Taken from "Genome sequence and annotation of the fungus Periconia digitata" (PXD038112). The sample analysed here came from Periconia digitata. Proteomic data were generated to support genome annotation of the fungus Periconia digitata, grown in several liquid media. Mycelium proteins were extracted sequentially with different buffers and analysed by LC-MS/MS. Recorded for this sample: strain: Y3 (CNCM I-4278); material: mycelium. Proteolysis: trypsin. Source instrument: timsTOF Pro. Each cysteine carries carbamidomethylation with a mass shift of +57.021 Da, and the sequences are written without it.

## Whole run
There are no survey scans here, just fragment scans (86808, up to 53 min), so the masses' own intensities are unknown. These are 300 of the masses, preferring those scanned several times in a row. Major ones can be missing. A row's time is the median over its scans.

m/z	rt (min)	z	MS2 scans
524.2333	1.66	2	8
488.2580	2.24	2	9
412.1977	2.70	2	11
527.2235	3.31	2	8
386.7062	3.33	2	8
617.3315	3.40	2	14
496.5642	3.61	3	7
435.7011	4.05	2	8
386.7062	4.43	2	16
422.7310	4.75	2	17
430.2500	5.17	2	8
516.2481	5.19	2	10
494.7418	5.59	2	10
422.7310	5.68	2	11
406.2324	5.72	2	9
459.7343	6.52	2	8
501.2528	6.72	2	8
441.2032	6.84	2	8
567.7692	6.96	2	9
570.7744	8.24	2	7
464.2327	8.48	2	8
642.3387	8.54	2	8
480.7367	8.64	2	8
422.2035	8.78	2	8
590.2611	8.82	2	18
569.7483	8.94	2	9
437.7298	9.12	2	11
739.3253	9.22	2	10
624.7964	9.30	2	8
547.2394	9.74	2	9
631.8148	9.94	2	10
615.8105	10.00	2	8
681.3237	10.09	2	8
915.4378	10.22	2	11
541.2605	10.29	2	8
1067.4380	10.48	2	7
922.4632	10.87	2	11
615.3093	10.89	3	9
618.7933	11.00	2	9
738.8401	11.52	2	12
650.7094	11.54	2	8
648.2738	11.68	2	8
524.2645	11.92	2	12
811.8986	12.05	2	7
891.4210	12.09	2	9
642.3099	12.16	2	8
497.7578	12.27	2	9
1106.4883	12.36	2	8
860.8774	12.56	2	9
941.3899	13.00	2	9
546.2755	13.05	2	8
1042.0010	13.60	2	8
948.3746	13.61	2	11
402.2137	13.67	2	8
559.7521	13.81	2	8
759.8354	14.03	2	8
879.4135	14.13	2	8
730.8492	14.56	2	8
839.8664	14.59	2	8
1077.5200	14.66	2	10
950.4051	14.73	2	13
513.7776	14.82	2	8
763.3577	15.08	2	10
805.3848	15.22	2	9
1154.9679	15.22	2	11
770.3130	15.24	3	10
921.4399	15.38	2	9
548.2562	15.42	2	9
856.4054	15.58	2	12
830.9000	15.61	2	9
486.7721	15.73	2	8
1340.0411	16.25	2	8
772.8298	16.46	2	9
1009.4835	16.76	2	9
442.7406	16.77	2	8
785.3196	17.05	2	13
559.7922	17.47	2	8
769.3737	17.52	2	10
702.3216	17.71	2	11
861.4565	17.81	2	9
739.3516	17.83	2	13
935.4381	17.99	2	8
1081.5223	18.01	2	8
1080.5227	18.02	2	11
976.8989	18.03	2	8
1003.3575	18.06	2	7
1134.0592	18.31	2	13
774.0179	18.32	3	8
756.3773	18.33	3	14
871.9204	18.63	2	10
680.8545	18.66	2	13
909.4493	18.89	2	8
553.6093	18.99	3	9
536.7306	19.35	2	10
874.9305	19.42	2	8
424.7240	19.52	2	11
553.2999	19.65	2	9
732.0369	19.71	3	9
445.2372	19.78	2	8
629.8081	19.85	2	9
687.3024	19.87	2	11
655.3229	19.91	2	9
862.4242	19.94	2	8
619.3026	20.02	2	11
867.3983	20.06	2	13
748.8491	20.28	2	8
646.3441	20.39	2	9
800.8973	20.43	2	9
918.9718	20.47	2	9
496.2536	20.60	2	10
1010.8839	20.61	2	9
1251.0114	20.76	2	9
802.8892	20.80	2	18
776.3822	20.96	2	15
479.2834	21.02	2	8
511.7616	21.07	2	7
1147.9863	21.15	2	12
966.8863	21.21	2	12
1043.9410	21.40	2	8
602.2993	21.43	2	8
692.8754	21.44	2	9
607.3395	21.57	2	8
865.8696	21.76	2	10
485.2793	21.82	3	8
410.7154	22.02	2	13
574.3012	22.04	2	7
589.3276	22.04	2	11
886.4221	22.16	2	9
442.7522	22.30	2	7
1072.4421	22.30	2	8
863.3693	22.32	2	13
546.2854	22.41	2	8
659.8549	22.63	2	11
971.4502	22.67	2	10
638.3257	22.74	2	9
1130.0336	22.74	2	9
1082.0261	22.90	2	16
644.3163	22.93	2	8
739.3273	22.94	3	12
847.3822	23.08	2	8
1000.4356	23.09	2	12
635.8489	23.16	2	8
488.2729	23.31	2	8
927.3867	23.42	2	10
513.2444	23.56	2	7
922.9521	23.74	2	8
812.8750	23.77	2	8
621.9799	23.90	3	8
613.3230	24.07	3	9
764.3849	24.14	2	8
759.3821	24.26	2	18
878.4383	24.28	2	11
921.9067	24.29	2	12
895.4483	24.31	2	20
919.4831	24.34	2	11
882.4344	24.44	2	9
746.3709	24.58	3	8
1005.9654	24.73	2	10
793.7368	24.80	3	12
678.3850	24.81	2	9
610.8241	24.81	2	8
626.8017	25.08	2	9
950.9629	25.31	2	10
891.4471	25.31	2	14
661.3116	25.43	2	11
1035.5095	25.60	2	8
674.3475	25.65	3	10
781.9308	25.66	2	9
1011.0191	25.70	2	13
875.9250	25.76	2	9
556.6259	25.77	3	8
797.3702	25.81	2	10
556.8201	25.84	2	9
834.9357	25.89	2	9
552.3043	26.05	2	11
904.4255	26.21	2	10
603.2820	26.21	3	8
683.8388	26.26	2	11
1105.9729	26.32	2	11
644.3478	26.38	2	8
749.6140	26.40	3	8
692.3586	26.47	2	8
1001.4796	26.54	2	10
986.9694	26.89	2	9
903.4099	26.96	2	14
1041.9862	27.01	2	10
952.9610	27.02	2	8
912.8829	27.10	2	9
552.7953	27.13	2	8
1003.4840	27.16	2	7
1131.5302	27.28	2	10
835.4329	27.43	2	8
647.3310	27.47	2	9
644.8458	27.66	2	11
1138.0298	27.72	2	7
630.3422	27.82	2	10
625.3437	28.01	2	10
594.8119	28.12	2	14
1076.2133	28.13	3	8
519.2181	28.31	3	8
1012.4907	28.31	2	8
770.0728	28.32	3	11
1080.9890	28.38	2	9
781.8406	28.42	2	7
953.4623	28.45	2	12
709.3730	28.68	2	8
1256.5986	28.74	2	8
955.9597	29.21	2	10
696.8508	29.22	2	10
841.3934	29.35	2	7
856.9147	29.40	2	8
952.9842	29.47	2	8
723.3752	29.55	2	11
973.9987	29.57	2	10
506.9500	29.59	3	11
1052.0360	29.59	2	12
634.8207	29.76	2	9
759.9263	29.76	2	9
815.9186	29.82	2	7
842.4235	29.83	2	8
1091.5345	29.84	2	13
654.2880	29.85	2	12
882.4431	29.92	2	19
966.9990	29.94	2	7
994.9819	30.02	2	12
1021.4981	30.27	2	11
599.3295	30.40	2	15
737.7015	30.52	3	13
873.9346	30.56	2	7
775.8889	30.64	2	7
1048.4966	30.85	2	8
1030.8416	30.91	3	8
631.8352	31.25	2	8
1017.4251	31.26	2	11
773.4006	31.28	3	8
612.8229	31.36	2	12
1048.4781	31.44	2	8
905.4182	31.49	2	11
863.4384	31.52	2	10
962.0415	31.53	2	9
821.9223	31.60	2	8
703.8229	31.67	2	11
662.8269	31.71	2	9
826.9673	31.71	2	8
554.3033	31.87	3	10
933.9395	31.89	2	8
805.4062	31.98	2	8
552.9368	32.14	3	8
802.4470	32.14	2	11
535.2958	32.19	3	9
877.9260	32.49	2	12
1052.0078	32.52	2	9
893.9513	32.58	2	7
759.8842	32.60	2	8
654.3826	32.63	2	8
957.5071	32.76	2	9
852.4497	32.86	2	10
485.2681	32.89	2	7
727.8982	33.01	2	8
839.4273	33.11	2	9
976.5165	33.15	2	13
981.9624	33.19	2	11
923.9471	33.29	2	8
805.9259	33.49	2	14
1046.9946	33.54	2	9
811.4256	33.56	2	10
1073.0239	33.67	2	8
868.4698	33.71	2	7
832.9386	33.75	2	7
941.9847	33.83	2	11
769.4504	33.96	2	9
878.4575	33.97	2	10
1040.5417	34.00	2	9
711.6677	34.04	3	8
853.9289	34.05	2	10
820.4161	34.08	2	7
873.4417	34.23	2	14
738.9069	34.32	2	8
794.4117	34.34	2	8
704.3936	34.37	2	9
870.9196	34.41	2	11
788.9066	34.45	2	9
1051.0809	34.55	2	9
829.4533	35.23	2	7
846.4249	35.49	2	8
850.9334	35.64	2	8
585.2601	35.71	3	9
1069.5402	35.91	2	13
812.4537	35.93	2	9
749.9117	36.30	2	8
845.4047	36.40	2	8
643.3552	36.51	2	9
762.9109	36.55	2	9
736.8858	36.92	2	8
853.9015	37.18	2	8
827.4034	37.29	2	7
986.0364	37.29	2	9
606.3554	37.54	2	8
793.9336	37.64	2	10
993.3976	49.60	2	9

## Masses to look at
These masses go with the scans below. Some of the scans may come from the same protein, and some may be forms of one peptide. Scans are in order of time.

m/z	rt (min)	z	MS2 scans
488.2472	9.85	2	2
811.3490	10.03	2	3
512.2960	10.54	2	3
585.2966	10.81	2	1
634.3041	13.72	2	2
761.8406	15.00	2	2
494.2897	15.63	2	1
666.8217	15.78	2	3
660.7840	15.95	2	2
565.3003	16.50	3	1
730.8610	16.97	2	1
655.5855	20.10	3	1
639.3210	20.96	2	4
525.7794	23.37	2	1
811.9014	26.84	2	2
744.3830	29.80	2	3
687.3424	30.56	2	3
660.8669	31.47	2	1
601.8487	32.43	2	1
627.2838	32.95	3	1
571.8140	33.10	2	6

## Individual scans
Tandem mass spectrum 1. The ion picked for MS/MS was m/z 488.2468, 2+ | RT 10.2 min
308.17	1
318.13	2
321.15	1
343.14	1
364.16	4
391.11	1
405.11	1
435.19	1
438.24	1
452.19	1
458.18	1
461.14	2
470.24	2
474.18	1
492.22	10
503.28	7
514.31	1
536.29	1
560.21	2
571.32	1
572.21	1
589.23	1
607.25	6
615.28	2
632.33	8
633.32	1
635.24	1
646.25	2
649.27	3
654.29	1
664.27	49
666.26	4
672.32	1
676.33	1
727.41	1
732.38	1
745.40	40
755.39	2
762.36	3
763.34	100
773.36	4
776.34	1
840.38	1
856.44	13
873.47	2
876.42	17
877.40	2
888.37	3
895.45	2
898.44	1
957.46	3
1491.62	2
Candidate: no peptide assigned

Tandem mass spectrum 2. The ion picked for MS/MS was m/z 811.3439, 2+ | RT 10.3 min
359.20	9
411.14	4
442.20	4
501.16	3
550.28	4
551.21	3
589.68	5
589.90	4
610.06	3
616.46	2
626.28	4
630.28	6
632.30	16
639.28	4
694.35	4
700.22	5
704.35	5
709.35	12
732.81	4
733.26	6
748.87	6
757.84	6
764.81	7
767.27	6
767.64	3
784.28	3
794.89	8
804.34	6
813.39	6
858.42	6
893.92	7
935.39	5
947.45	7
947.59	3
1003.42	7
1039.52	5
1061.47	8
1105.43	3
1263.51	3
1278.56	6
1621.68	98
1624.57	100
Candidate: SAGESEDGSVADGTPSR
Estimated probability: 65%
Labelled peaks:
* 359.20 = y3
* 630.28 = y13-H2O++
* 632.30 = y6
* 639.28 = y13++
* 733.26 = b8
* 1061.47 = y11
* 1105.43 = b12
* 1263.51 = b14
* 1621.68 = p

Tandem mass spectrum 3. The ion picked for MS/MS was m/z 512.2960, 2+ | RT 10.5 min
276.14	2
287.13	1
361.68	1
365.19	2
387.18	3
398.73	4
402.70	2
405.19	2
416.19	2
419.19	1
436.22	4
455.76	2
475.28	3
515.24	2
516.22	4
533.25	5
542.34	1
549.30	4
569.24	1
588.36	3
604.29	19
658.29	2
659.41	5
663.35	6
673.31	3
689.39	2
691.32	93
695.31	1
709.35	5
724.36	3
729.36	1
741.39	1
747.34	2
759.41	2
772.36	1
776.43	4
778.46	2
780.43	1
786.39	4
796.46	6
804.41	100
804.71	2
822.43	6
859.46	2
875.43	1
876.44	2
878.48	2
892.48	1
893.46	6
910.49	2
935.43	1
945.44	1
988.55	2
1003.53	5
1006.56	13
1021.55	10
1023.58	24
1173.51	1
Candidate: LNHAINLTK
Estimated probability: 90%
Labelled peaks:
* 365.19 = b3
* 398.73 = y7++
* 419.19 = b4-NH3
* 436.22 = b4
* 455.76 = y8++
* 475.28 = y4
* 549.30 = b5
* 588.36 = y5
* 659.41 = y6
* 663.35 = b6
* 759.41 = b7-NH3
* 776.43 = b7
* 778.46 = y7-H2O
* 796.46 = y7
* 859.46 = b8-H2O
* 892.48 = y8-H2O
* 893.46 = y8-NH3
* 910.49 = y8
* 1023.58 = p
Another precursor seems to contribute: SMLSAQEEK (2+, m/z 511.74): y3 405.19, y4 533.25, y6 691.32, y7 804.41, y8 935.43

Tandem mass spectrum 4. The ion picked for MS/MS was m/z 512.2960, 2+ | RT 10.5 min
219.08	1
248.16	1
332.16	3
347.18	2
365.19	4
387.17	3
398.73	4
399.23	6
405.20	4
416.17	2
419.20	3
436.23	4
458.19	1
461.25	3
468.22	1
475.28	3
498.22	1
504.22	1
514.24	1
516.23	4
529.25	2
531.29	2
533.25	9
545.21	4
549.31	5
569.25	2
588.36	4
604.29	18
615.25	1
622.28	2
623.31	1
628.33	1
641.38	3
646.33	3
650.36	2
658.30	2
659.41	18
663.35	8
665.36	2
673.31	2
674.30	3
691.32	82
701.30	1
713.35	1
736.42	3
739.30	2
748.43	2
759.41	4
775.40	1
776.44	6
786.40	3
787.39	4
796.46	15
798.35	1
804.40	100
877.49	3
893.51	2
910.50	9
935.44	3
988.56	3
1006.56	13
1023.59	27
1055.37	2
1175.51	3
The same precursor as scan 3 and at about the same time. Recurring here: that scan's b6, b7, y4, y5, y6, y7, y7++ and y8.
Candidate: LNHAINLTK
Estimated probability: 99%
Labelled peaks:
* 248.16 = y2
* 347.18 = b3-H2O
* 365.19 = b3
* 398.73 = y7++
* 419.20 = b4-NH3
* 436.23 = b4
* 475.28 = y4
* 531.29 = b5-H2O
* 549.31 = b5
* 588.36 = y5
* 646.33 = b6-NH3
* 659.41 = y6
* 663.35 = b6
* 759.41 = b7-NH3
* 776.44 = b7
* 796.46 = y7
* 877.49 = b8
* 910.50 = y8
* 1023.59 = p
Another precursor seems to contribute: SMLSAQEEK (2+, m/z 511.74): b2 219.08, b3 332.16, y3 405.20, y5 604.29, y6 691.32, y7 804.40, y8 935.44

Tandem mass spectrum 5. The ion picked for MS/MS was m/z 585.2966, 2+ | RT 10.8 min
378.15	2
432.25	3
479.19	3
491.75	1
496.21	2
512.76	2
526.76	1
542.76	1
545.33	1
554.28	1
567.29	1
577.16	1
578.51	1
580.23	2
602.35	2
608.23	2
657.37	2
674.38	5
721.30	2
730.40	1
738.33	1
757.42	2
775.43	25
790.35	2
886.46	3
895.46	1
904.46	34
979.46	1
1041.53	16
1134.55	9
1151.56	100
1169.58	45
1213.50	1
Candidate: QHETELSGLR
Estimated probability: 99%
Labelled peaks:
* 432.25 = y4
* 496.21 = b4
* 545.33 = y5
* 674.38 = y6
* 721.30 = b6-NH3
* 738.33 = b6
* 757.42 = y7-H2O
* 775.43 = y7
* 886.46 = y8-H2O
* 904.46 = y8
* 1169.58 = p

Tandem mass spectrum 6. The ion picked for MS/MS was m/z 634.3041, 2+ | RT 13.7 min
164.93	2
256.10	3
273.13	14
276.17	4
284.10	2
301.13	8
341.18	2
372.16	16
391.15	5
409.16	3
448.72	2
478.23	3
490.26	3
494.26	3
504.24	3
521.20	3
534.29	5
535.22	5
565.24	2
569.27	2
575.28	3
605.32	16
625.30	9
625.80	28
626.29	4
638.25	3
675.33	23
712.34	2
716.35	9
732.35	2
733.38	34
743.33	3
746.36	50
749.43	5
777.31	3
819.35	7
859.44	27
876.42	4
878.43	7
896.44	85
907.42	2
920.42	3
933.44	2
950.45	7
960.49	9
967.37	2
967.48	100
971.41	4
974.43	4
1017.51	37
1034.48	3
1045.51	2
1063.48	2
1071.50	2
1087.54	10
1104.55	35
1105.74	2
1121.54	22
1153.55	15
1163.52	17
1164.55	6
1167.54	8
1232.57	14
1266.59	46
Candidate: YSGTIANADVEK
Estimated probability: 99%
Labelled peaks:
* 391.15 = b4-H2O
* 409.16 = b4
* 504.24 = b5-H2O
* 575.28 = b6-H2O
* 625.30 = p-H2O++
* 625.80 = p-NH3++
* 675.33 = y6
* 746.36 = y7
* 859.44 = y8
* 960.49 = y9
* 1017.51 = y10
* 1104.55 = y11

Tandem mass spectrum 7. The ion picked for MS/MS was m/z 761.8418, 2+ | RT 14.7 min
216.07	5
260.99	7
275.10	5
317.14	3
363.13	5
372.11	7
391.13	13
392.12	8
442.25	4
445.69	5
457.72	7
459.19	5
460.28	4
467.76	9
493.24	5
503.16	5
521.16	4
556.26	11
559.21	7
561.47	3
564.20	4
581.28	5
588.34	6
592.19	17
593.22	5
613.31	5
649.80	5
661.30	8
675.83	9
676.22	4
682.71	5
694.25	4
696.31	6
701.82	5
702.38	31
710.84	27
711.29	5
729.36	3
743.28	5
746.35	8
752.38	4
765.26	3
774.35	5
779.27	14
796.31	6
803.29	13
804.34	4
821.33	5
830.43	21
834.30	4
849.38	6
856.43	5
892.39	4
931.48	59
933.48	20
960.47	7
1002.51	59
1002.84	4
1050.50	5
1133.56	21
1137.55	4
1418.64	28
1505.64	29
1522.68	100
Candidate: MEEMATQNQELAK
Estimated probability: 99%
Labelled peaks:
* 457.72 = y8-NH3++
* 460.28 = y4
* 503.16 = b4-H2O
* 521.16 = b4
* 588.34 = y5
* 702.38 = y6
* 821.33 = b7
* 830.43 = y7
* 931.48 = y8
* 1002.51 = y9
* 1133.56 = y10
* 1522.68 = p

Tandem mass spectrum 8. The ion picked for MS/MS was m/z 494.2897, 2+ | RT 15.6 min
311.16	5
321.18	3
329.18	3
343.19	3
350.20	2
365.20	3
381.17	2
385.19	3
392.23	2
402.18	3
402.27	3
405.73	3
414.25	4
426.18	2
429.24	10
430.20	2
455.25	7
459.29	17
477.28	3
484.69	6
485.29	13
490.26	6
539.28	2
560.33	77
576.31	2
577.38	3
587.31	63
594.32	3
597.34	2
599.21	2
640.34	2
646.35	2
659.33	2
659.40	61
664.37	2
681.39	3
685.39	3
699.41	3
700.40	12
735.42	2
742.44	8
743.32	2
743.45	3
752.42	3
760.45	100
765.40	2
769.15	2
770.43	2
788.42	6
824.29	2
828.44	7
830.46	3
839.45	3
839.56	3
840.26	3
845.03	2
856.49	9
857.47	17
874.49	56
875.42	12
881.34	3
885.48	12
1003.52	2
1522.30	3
Candidate: LNTVTGLAAK
Estimated probability: 99%
Labelled peaks:
* 311.16 = b3-H2O
* 329.18 = b3
* 402.27 = y4
* 429.24 = y9-NH3++
* 459.29 = y5
* 485.29 = p-H2O++
* 560.33 = y6
* 659.40 = y7
* 681.39 = b7-H2O
* 699.41 = b7
* 742.44 = y8-H2O
* 752.42 = b8-H2O
* 760.45 = y8
* 770.43 = b8
* 856.49 = y9-H2O
* 857.47 = y9-NH3
* 874.49 = y9

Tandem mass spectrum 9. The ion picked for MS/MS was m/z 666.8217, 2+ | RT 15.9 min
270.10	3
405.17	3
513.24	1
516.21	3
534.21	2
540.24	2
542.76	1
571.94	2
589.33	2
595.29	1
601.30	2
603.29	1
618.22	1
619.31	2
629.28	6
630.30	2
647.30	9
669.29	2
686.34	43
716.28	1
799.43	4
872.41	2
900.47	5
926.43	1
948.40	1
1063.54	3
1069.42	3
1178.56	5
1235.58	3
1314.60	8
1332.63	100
Candidate: PGDYTIPQANEK
Estimated probability: 99%
Labelled peaks:
* 270.10 = b3
* 516.21 = b5-H2O
* 534.21 = b5
* 619.31 = a6
* 629.28 = b6-H2O
* 647.30 = b6
* 686.34 = y6
* 799.43 = y7
* 872.41 = b8
* 900.47 = y8
* 926.43 = b9-NH3
* 1063.54 = y9
* 1178.56 = y10
* 1235.58 = y11
* 1332.63 = p

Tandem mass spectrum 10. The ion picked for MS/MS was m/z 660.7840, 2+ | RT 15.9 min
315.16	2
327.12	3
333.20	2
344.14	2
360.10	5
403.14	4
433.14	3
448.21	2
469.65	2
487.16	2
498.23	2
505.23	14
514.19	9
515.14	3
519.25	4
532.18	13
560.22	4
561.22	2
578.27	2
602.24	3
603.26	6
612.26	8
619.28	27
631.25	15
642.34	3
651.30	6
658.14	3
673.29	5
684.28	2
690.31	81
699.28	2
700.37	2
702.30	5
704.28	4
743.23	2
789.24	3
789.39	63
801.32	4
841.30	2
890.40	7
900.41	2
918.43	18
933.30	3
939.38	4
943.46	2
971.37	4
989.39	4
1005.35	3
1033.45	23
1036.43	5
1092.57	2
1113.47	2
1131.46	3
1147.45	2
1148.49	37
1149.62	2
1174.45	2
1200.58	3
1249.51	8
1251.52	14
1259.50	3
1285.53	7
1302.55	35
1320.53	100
Candidate: ATDDEVANGDWK
Estimated probability: 99%
Labelled peaks:
* 360.10 = int(DDE)
* 403.14 = b4
* 448.21 = y3
* 505.23 = y4
* 514.19 = b5-H2O
* 532.18 = b5
* 603.26 = a6
* 619.28 = y5
* 631.25 = b6
* 673.29 = y6-NH3
* 684.28 = b7-H2O
* 690.31 = y6
* 702.30 = b7
* 789.39 = y7
* 900.41 = y8-H2O
* 918.43 = y8
* 971.37 = b10-NH3
* 1033.45 = y9
* 1131.46 = y10-NH3
* 1148.49 = y10
* 1174.45 = b11
* 1249.51 = y11

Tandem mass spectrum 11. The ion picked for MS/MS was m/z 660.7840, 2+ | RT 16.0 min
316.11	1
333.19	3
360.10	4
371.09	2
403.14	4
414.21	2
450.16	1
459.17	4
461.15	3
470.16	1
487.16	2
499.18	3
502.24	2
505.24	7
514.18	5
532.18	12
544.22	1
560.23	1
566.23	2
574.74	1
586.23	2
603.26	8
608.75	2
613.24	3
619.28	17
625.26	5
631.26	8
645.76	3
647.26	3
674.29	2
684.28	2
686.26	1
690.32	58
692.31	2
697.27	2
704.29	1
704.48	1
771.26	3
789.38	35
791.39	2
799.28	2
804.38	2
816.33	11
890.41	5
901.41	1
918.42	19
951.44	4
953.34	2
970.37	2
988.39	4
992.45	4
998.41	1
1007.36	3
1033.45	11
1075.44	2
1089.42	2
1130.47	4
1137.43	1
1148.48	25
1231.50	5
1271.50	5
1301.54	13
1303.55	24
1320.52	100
Same precursor as scan 10 and at about the same time. Shared peaks include scan 10's b6, y4, y5, y6, y7, y8, y9 and y10.
Candidate: ATDDEVANGDWK
Estimated probability: 99%
Labelled peaks:
* 333.19 = y2
* 360.10 = int(DDE)
* 403.14 = b4
* 459.17 = int(DDEV)
* 461.15 = int(TDDE)
* 505.24 = y4
* 514.18 = b5-H2O
* 532.18 = b5
* 566.23 = y10-NH3++
* 574.74 = y10++
* 603.26 = a6
* 613.24 = b6-H2O
* 619.28 = y5
* 625.26 = y11++
* 631.26 = b6
* 684.28 = b7-H2O
* 690.32 = y6
* 789.38 = y7
* 816.33 = b8
* 901.41 = y8-NH3
* 918.42 = y8
* 970.37 = b10-H2O
* 988.39 = b10
* 1033.45 = y9
* 1130.47 = y10-H2O
* 1148.48 = y10
* 1231.50 = y11-H2O

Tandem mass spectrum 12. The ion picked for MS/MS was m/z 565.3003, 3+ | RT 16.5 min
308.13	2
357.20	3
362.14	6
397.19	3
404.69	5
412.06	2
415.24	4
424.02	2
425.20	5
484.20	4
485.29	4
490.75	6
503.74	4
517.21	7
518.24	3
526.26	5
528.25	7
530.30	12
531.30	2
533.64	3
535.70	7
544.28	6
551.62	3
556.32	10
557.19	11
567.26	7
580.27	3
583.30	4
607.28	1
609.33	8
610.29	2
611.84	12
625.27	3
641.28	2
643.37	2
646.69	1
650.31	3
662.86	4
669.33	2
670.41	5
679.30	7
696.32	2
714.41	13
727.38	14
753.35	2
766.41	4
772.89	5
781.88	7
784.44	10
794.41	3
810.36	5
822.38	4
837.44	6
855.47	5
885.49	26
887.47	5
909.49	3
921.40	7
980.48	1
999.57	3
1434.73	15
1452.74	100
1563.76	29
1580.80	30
Candidate: LQETSHLGNALVQQR
Estimated probability: 99%
Labelled peaks:
* 425.20 = b8-NH3++
* 490.75 = b9++
* 526.26 = b10++
* 530.30 = y4
* 611.84 = y11++
* 643.37 = y5
* 679.30 = b6-NH3
* 696.32 = b6
* 714.41 = y6
* 885.49 = y8
* 980.48 = b9
* 1434.73 = y13-H2O
* 1452.74 = y13
* 1563.76 = y14-NH3
* 1580.80 = y14

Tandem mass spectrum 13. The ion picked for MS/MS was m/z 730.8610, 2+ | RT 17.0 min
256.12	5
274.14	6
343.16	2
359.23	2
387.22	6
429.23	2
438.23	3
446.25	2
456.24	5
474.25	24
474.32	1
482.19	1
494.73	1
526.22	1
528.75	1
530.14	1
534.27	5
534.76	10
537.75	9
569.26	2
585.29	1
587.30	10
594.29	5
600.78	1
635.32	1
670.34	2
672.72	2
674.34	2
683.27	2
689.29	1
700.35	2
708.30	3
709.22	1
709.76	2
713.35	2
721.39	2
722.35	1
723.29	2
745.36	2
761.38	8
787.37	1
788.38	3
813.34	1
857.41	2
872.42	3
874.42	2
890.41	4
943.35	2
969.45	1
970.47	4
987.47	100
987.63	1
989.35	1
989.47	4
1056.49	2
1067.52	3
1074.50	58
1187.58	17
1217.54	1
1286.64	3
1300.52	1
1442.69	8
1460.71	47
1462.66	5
Candidate: SSVISPESSPEVSR
Estimated probability: 99%
Labelled peaks:
* 256.12 = b3-H2O
* 274.14 = b3
* 359.23 = a4
* 387.22 = b4
* 456.24 = b5-H2O
* 474.25 = b5
* 528.75 = y10-H2O++
* 537.75 = y10++
* 585.29 = y11-H2O++
* 587.30 = y5
* 594.29 = y11++
* 635.32 = y12-NH3++
* 674.34 = y6
* 700.35 = b7
* 722.35 = p-NH3++
* 761.38 = y7
* 787.37 = b8
* 890.41 = y8
* 969.45 = y9-H2O
* 987.47 = y9
* 1056.49 = y10-H2O
* 1074.50 = y10
* 1187.58 = y11
* 1286.64 = y12
* 1460.71 = p

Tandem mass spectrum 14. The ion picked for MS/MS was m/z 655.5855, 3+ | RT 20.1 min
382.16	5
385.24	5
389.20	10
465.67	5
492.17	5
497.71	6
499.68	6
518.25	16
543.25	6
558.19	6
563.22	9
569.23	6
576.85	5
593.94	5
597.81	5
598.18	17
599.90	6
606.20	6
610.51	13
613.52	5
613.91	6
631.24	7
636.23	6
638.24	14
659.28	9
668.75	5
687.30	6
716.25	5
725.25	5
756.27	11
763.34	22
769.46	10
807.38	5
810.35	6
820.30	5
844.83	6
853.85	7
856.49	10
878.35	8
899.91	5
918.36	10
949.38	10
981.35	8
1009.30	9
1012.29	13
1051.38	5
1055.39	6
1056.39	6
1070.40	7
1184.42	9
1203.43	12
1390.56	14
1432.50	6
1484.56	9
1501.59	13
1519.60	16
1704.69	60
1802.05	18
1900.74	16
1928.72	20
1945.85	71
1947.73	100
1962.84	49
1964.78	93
Candidate: EMWESHESADNMEDVR
Estimated probability: 50%
Labelled peaks:
* 499.68 = b8-H2O++
* 518.25 = y4
* 763.34 = y6
* 918.36 = y15++
* 1184.42 = b10-H2O
* 1501.59 = y13-NH3
* 1704.69 = y14
* 1964.78 = p

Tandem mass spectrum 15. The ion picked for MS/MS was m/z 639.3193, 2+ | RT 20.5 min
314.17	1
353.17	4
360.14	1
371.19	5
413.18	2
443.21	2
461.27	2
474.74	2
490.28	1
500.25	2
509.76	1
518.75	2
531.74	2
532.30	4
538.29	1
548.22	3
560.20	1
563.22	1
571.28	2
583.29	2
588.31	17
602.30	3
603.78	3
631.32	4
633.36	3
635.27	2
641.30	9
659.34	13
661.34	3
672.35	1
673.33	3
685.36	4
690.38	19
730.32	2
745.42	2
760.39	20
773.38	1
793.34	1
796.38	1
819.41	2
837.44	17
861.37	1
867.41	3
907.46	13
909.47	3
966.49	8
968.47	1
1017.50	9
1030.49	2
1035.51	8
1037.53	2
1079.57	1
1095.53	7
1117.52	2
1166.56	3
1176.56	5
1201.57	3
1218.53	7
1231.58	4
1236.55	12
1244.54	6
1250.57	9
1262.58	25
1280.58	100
Candidate: EIQFTAPTSQR
Estimated probability: 95%
Labelled peaks:
* 371.19 = b3
* 500.25 = b4-H2O
* 571.28 = y5-NH3
* 588.31 = y5
* 659.34 = y6
* 760.39 = y7
* 907.46 = y8
* 1017.50 = y9-H2O
* 1035.51 = y9

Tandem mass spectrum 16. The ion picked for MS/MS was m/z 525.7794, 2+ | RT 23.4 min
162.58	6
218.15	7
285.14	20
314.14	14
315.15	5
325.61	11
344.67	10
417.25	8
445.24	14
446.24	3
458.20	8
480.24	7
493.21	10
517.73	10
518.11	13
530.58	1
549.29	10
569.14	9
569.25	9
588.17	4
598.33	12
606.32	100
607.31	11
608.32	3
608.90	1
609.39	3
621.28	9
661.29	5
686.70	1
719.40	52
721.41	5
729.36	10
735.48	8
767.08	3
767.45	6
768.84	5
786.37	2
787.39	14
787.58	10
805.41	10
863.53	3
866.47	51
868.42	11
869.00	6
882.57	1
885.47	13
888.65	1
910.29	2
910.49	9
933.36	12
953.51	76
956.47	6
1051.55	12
Candidate: PSFIGSISSR
Estimated probability: 90%
Labelled peaks:
* 417.25 = a4
* 445.24 = b4
* 606.32 = y6
* 719.40 = y7
* 866.47 = y8
* 953.51 = y9

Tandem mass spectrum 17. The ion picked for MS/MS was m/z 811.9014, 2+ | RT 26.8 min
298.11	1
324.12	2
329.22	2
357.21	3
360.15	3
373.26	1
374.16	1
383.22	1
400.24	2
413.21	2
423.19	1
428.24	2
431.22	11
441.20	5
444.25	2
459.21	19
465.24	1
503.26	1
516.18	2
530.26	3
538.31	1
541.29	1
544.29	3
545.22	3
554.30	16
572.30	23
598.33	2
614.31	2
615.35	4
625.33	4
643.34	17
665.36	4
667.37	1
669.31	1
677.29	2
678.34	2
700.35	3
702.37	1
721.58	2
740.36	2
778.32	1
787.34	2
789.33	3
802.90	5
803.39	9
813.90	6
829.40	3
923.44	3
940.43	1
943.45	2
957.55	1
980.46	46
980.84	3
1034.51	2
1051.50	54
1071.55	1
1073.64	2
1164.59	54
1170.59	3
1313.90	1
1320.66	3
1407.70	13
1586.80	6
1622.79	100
Candidate: SGASGVIAGEEEYVVR
Estimated probability: 99%
Labelled peaks:
* 357.21 = int(SGVI)
* 360.15 = b5
* 431.22 = a6
* 441.20 = b6-H2O
* 459.21 = b6
* 554.30 = b7-H2O
* 572.30 = b7
* 625.33 = b8-H2O
* 643.34 = b8
* 665.36 = y5
* 700.35 = b9
* 802.90 = p-H2O++
* 803.39 = p-NH3++
* 829.40 = b10
* 923.44 = y7
* 940.43 = b11-H2O
* 980.46 = y8
* 1051.50 = y9
* 1164.59 = y10
* 1320.66 = y12
* 1407.70 = y13
* 1622.79 = p

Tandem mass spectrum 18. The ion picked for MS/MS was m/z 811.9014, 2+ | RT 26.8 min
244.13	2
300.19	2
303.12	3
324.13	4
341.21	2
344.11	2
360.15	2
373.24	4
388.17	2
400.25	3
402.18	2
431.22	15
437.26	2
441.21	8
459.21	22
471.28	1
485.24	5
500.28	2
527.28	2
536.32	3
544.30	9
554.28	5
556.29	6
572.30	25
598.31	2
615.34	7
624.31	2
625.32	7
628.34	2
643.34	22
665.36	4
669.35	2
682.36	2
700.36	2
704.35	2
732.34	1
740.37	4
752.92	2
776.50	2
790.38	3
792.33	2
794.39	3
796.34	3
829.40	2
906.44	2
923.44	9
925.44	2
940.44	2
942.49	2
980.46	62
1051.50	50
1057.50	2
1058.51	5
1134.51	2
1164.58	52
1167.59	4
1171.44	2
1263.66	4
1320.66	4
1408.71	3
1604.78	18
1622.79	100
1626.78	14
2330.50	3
Same precursor as scan 17 and at about the same time. Shared peaks include scan 17's b9, b10, y5, y7, y8, y9, y10 and y12.
Candidate: SGASGVIAGEEEYVVR
Estimated probability: 99%
Labelled peaks:
* 244.13 = int(SGV)
* 303.12 = b4
* 341.21 = int(GVIA)
* 360.15 = b5
* 431.22 = a6
* 441.21 = b6-H2O
* 459.21 = b6
* 536.32 = y4
* 544.30 = a7
* 554.28 = b7-H2O
* 572.30 = b7
* 615.34 = a8
* 625.32 = b8-H2O
* 643.34 = b8
* 665.36 = y5
* 682.36 = b9-H2O
* 700.36 = b9
* 704.35 = y13++
* 794.39 = y6
* 829.40 = b10
* 906.44 = y7-NH3
* 923.44 = y7
* 940.44 = b11-H2O
* 980.46 = y8
* 1051.50 = y9
* 1164.58 = y10
* 1263.66 = y11
* 1320.66 = y12
* 1622.79 = p

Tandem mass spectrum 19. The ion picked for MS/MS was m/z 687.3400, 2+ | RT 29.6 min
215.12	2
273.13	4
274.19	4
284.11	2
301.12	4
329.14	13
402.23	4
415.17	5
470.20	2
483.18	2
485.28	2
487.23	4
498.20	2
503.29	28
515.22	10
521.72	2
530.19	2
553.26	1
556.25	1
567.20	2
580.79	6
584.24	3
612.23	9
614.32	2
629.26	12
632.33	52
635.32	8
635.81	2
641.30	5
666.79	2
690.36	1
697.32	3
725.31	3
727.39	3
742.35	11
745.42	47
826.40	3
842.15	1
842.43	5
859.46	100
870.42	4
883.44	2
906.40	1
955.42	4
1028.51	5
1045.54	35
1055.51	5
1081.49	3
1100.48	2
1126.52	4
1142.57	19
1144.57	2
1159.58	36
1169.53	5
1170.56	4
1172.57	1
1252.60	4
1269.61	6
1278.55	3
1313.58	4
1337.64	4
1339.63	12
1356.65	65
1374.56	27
Candidate: DVNWNLETQVR
Estimated probability: 99%
Labelled peaks:
* 273.13 = int(NW-CO)
* 274.19 = y2
* 301.12 = int(NW)
* 329.14 = b3
* 415.17 = int(NWN)
* 485.28 = y4-H2O
* 487.23 = a4
* 498.20 = b4-NH3
* 503.29 = y4
* 515.22 = b4
* 612.23 = b5-NH3
* 614.32 = y5-H2O
* 629.26 = b5
* 632.33 = y5
* 725.31 = b6-NH3
* 742.35 = b6
* 745.42 = y6
* 842.43 = y7-NH3
* 859.46 = y7
* 955.42 = b8-NH3
* 1028.51 = y8-NH3
* 1045.54 = y8
* 1100.48 = b9
* 1142.57 = y9-NH3
* 1159.58 = y9

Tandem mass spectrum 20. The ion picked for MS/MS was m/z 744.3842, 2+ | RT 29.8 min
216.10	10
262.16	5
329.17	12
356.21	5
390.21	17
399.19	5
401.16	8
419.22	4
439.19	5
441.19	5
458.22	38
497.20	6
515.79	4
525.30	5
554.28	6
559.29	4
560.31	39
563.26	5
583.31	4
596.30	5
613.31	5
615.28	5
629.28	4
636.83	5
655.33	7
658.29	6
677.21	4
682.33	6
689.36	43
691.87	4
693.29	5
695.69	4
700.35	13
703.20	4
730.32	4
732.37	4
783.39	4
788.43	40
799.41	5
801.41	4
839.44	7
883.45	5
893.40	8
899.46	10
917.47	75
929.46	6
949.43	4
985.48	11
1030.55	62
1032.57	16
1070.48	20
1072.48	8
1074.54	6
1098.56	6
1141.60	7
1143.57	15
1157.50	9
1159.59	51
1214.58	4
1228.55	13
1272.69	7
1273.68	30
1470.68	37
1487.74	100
Candidate: SQLEIEVEGLSQR
Estimated probability: 99%
Labelled peaks:
* 216.10 = b2
* 390.21 = y3
* 441.19 = b4-NH3
* 458.22 = b4
* 554.28 = b5-NH3
* 560.31 = y5
* 636.83 = y11++
* 682.33 = b6-H2O
* 689.36 = y6
* 691.87 = y12-H2O++
* 700.35 = b6
* 788.43 = y7
* 799.41 = b7
* 899.46 = y8-H2O
* 917.47 = y8
* 985.48 = b9
* 1030.55 = y9
* 1098.56 = b10
* 1141.60 = y10-H2O
* 1159.59 = y10
* 1272.69 = y11

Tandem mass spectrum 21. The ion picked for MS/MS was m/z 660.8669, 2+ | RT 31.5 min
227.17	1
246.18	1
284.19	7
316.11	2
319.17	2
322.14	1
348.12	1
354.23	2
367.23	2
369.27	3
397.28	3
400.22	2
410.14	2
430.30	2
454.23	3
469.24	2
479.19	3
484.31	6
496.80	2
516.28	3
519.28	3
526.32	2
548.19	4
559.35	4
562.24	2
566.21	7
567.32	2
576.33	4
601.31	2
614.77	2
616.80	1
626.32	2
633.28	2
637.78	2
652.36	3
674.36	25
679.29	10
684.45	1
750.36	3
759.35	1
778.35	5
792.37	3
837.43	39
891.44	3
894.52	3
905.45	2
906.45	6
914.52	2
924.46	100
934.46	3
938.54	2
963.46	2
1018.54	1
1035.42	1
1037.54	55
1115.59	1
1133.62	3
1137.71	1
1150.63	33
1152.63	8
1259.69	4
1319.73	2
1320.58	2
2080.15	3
Candidate: AVLLSYDEAIVK
Estimated probability: 99%
Labelled peaks:
* 246.18 = y2
* 284.19 = b3
* 316.11 = int(DEA)
* 397.28 = b4
* 430.30 = y4
* 454.23 = y8-NH3++
* 484.31 = b5
* 519.28 = y9++
* 559.35 = y5
* 652.36 = p-NH3++
* 674.36 = y6
* 837.43 = y7
* 891.44 = b8
* 906.45 = y8-H2O
* 924.46 = y8
* 1037.54 = y9
* 1150.63 = y10

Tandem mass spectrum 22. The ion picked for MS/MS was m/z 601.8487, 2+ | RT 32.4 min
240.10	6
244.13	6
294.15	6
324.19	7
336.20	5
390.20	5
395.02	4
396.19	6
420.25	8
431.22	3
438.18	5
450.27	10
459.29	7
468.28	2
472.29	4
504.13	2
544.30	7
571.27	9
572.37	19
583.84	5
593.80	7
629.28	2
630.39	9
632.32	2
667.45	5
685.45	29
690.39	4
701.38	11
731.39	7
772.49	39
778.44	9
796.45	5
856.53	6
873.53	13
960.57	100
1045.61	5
Candidate: EISTSLLAQLK
Estimated probability: 99%
Labelled peaks:
* 431.22 = b4
* 459.29 = y4
* 572.37 = y5
* 685.45 = y6
* 772.49 = y7
* 856.53 = y8-NH3
* 873.53 = y8
* 960.57 = y9

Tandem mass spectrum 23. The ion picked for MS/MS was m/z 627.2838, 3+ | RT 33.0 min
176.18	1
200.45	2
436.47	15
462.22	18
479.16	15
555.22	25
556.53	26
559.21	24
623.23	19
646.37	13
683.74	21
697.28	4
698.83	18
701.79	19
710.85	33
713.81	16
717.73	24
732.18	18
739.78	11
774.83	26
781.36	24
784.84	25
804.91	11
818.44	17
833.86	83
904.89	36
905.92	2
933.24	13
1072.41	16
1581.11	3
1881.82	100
Candidate: no reliable match

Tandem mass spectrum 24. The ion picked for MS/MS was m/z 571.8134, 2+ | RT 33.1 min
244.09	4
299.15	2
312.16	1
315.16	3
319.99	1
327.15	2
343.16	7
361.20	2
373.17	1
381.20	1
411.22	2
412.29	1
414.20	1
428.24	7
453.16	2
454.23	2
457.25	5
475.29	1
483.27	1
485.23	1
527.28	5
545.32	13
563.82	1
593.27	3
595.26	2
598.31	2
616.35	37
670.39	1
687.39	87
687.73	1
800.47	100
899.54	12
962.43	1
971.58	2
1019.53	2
Candidate: GDAVLAAAIWR
Estimated probability: 99%
Labelled peaks:
* 244.09 = b3
* 343.16 = b4
* 361.20 = y2
* 457.25 = y3-NH3
* 527.28 = b6
* 545.32 = y4
* 598.31 = b7
* 616.35 = y5
* 687.39 = y6
* 800.47 = y7
* 899.54 = y8

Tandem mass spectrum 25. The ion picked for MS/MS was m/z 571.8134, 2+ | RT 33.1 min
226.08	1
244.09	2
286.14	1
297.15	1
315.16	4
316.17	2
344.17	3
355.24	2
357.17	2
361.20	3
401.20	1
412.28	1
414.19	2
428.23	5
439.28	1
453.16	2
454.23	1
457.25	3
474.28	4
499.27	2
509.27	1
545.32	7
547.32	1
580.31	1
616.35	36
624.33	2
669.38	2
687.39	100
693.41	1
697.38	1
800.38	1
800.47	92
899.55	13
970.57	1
The same precursor as scan 24 and at about the same time. Shared peaks include that scan's b3, y2, y4, y5, y6, y7 and y8.
Candidate: GDAVLAAAIWR
Estimated probability: 99%
Labelled peaks:
* 226.08 = b3-H2O
* 244.09 = b3
* 286.14 = int(DAV)
* 344.17 = y2-NH3
* 361.20 = y2
* 457.25 = y3-NH3
* 474.28 = y3
* 509.27 = b6-H2O
* 545.32 = y4
* 580.31 = b7-H2O
* 616.35 = y5
* 687.39 = y6
* 800.47 = y7
* 899.55 = y8
* 970.57 = y9

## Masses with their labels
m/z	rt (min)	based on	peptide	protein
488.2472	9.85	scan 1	not assigned	-
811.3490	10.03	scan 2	SAGESEDGSVADGTPSR (uncertain)	PH domain-containing protein (A0A9W4UEY8), if the peptide is right
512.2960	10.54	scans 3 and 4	LNHAINLTK	PH domain-containing protein (A0A9W4UEY8)
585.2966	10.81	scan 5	QHETELSGLR	PH domain-containing protein (A0A9W4UEY8)
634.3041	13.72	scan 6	YSGTIANADVEK	PH domain-containing protein (A0A9W4UEY8)
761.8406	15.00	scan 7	MEEMATQNQELAK	PH domain-containing protein (A0A9W4UEY8)
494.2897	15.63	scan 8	LNTVTGLAAK	Ubiquinol-cytochrome c chaperone domain-containing protein (A0A9W4UEH0)
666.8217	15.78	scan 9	PGDYTIPQANEK	Ubiquinol-cytochrome c chaperone domain-containing protein (A0A9W4UEH0)
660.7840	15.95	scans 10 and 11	ATDDEVANGDWK	Ubiquinol-cytochrome c chaperone domain-containing protein (A0A9W4UEH0)
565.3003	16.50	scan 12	LQETSHLGNALVQQR	PH domain-containing protein (A0A9W4UEY8)
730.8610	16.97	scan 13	SSVISPESSPEVSR	PH domain-containing protein (A0A9W4UEY8)
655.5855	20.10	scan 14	EMWESHESADNMEDVR (uncertain)	PH domain-containing protein (A0A9W4UEY8), if the peptide is right
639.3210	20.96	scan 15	EIQFTAPTSQR	PH domain-containing protein (A0A9W4UEY8)
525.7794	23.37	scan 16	PSFIGSISSR	PH domain-containing protein (A0A9W4UEY8)
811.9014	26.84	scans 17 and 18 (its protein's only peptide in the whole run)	SGASGVIAGEEEYVVR	Uncharacterized protein (A0A9W4XKC2) (rests on one peptide)
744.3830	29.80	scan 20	SQLEIEVEGLSQR	PH domain-containing protein (A0A9W4UEY8)
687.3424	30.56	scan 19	DVNWNLETQVR	PH domain-containing protein (A0A9W4UEY8)
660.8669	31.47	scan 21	AVLLSYDEAIVK	Ubiquinol-cytochrome c chaperone domain-containing protein (A0A9W4UEH0)
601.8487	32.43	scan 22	EISTSLLAQLK	PH domain-containing protein (A0A9W4UEY8)
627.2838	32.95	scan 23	not assigned	-
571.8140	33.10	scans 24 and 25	GDAVLAAAIWR	Ubiquinol-cytochrome c chaperone domain-containing protein (A0A9W4UEH0)

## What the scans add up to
- Scans 3, 4, 5, 6, 7, 12, 13, 15, 16, 19, 20 and 22: 11 peptides of PH domain-containing protein (PDIGIT_LOCUS7539, A0A9W4UEY8). These scans cover residues 141-155, 254-264, 285-297, 310-320, 336-344, 374-383, 400-412, 767-780, 1362-1373, 1624-1634 and 1815-1824 of its 1855 residues. Scans 2 and 14 may belong here too.
- Scans 8, 9, 10, 11, 21, 24 and 25: 5 peptides of Ubiquinol-cytochrome c chaperone domain-containing protein (PDIGIT_LOCUS7556, A0A9W4UEH0). These scans cover residues 74-83, 111-122, 222-244 and 275-286 of its 308 residues.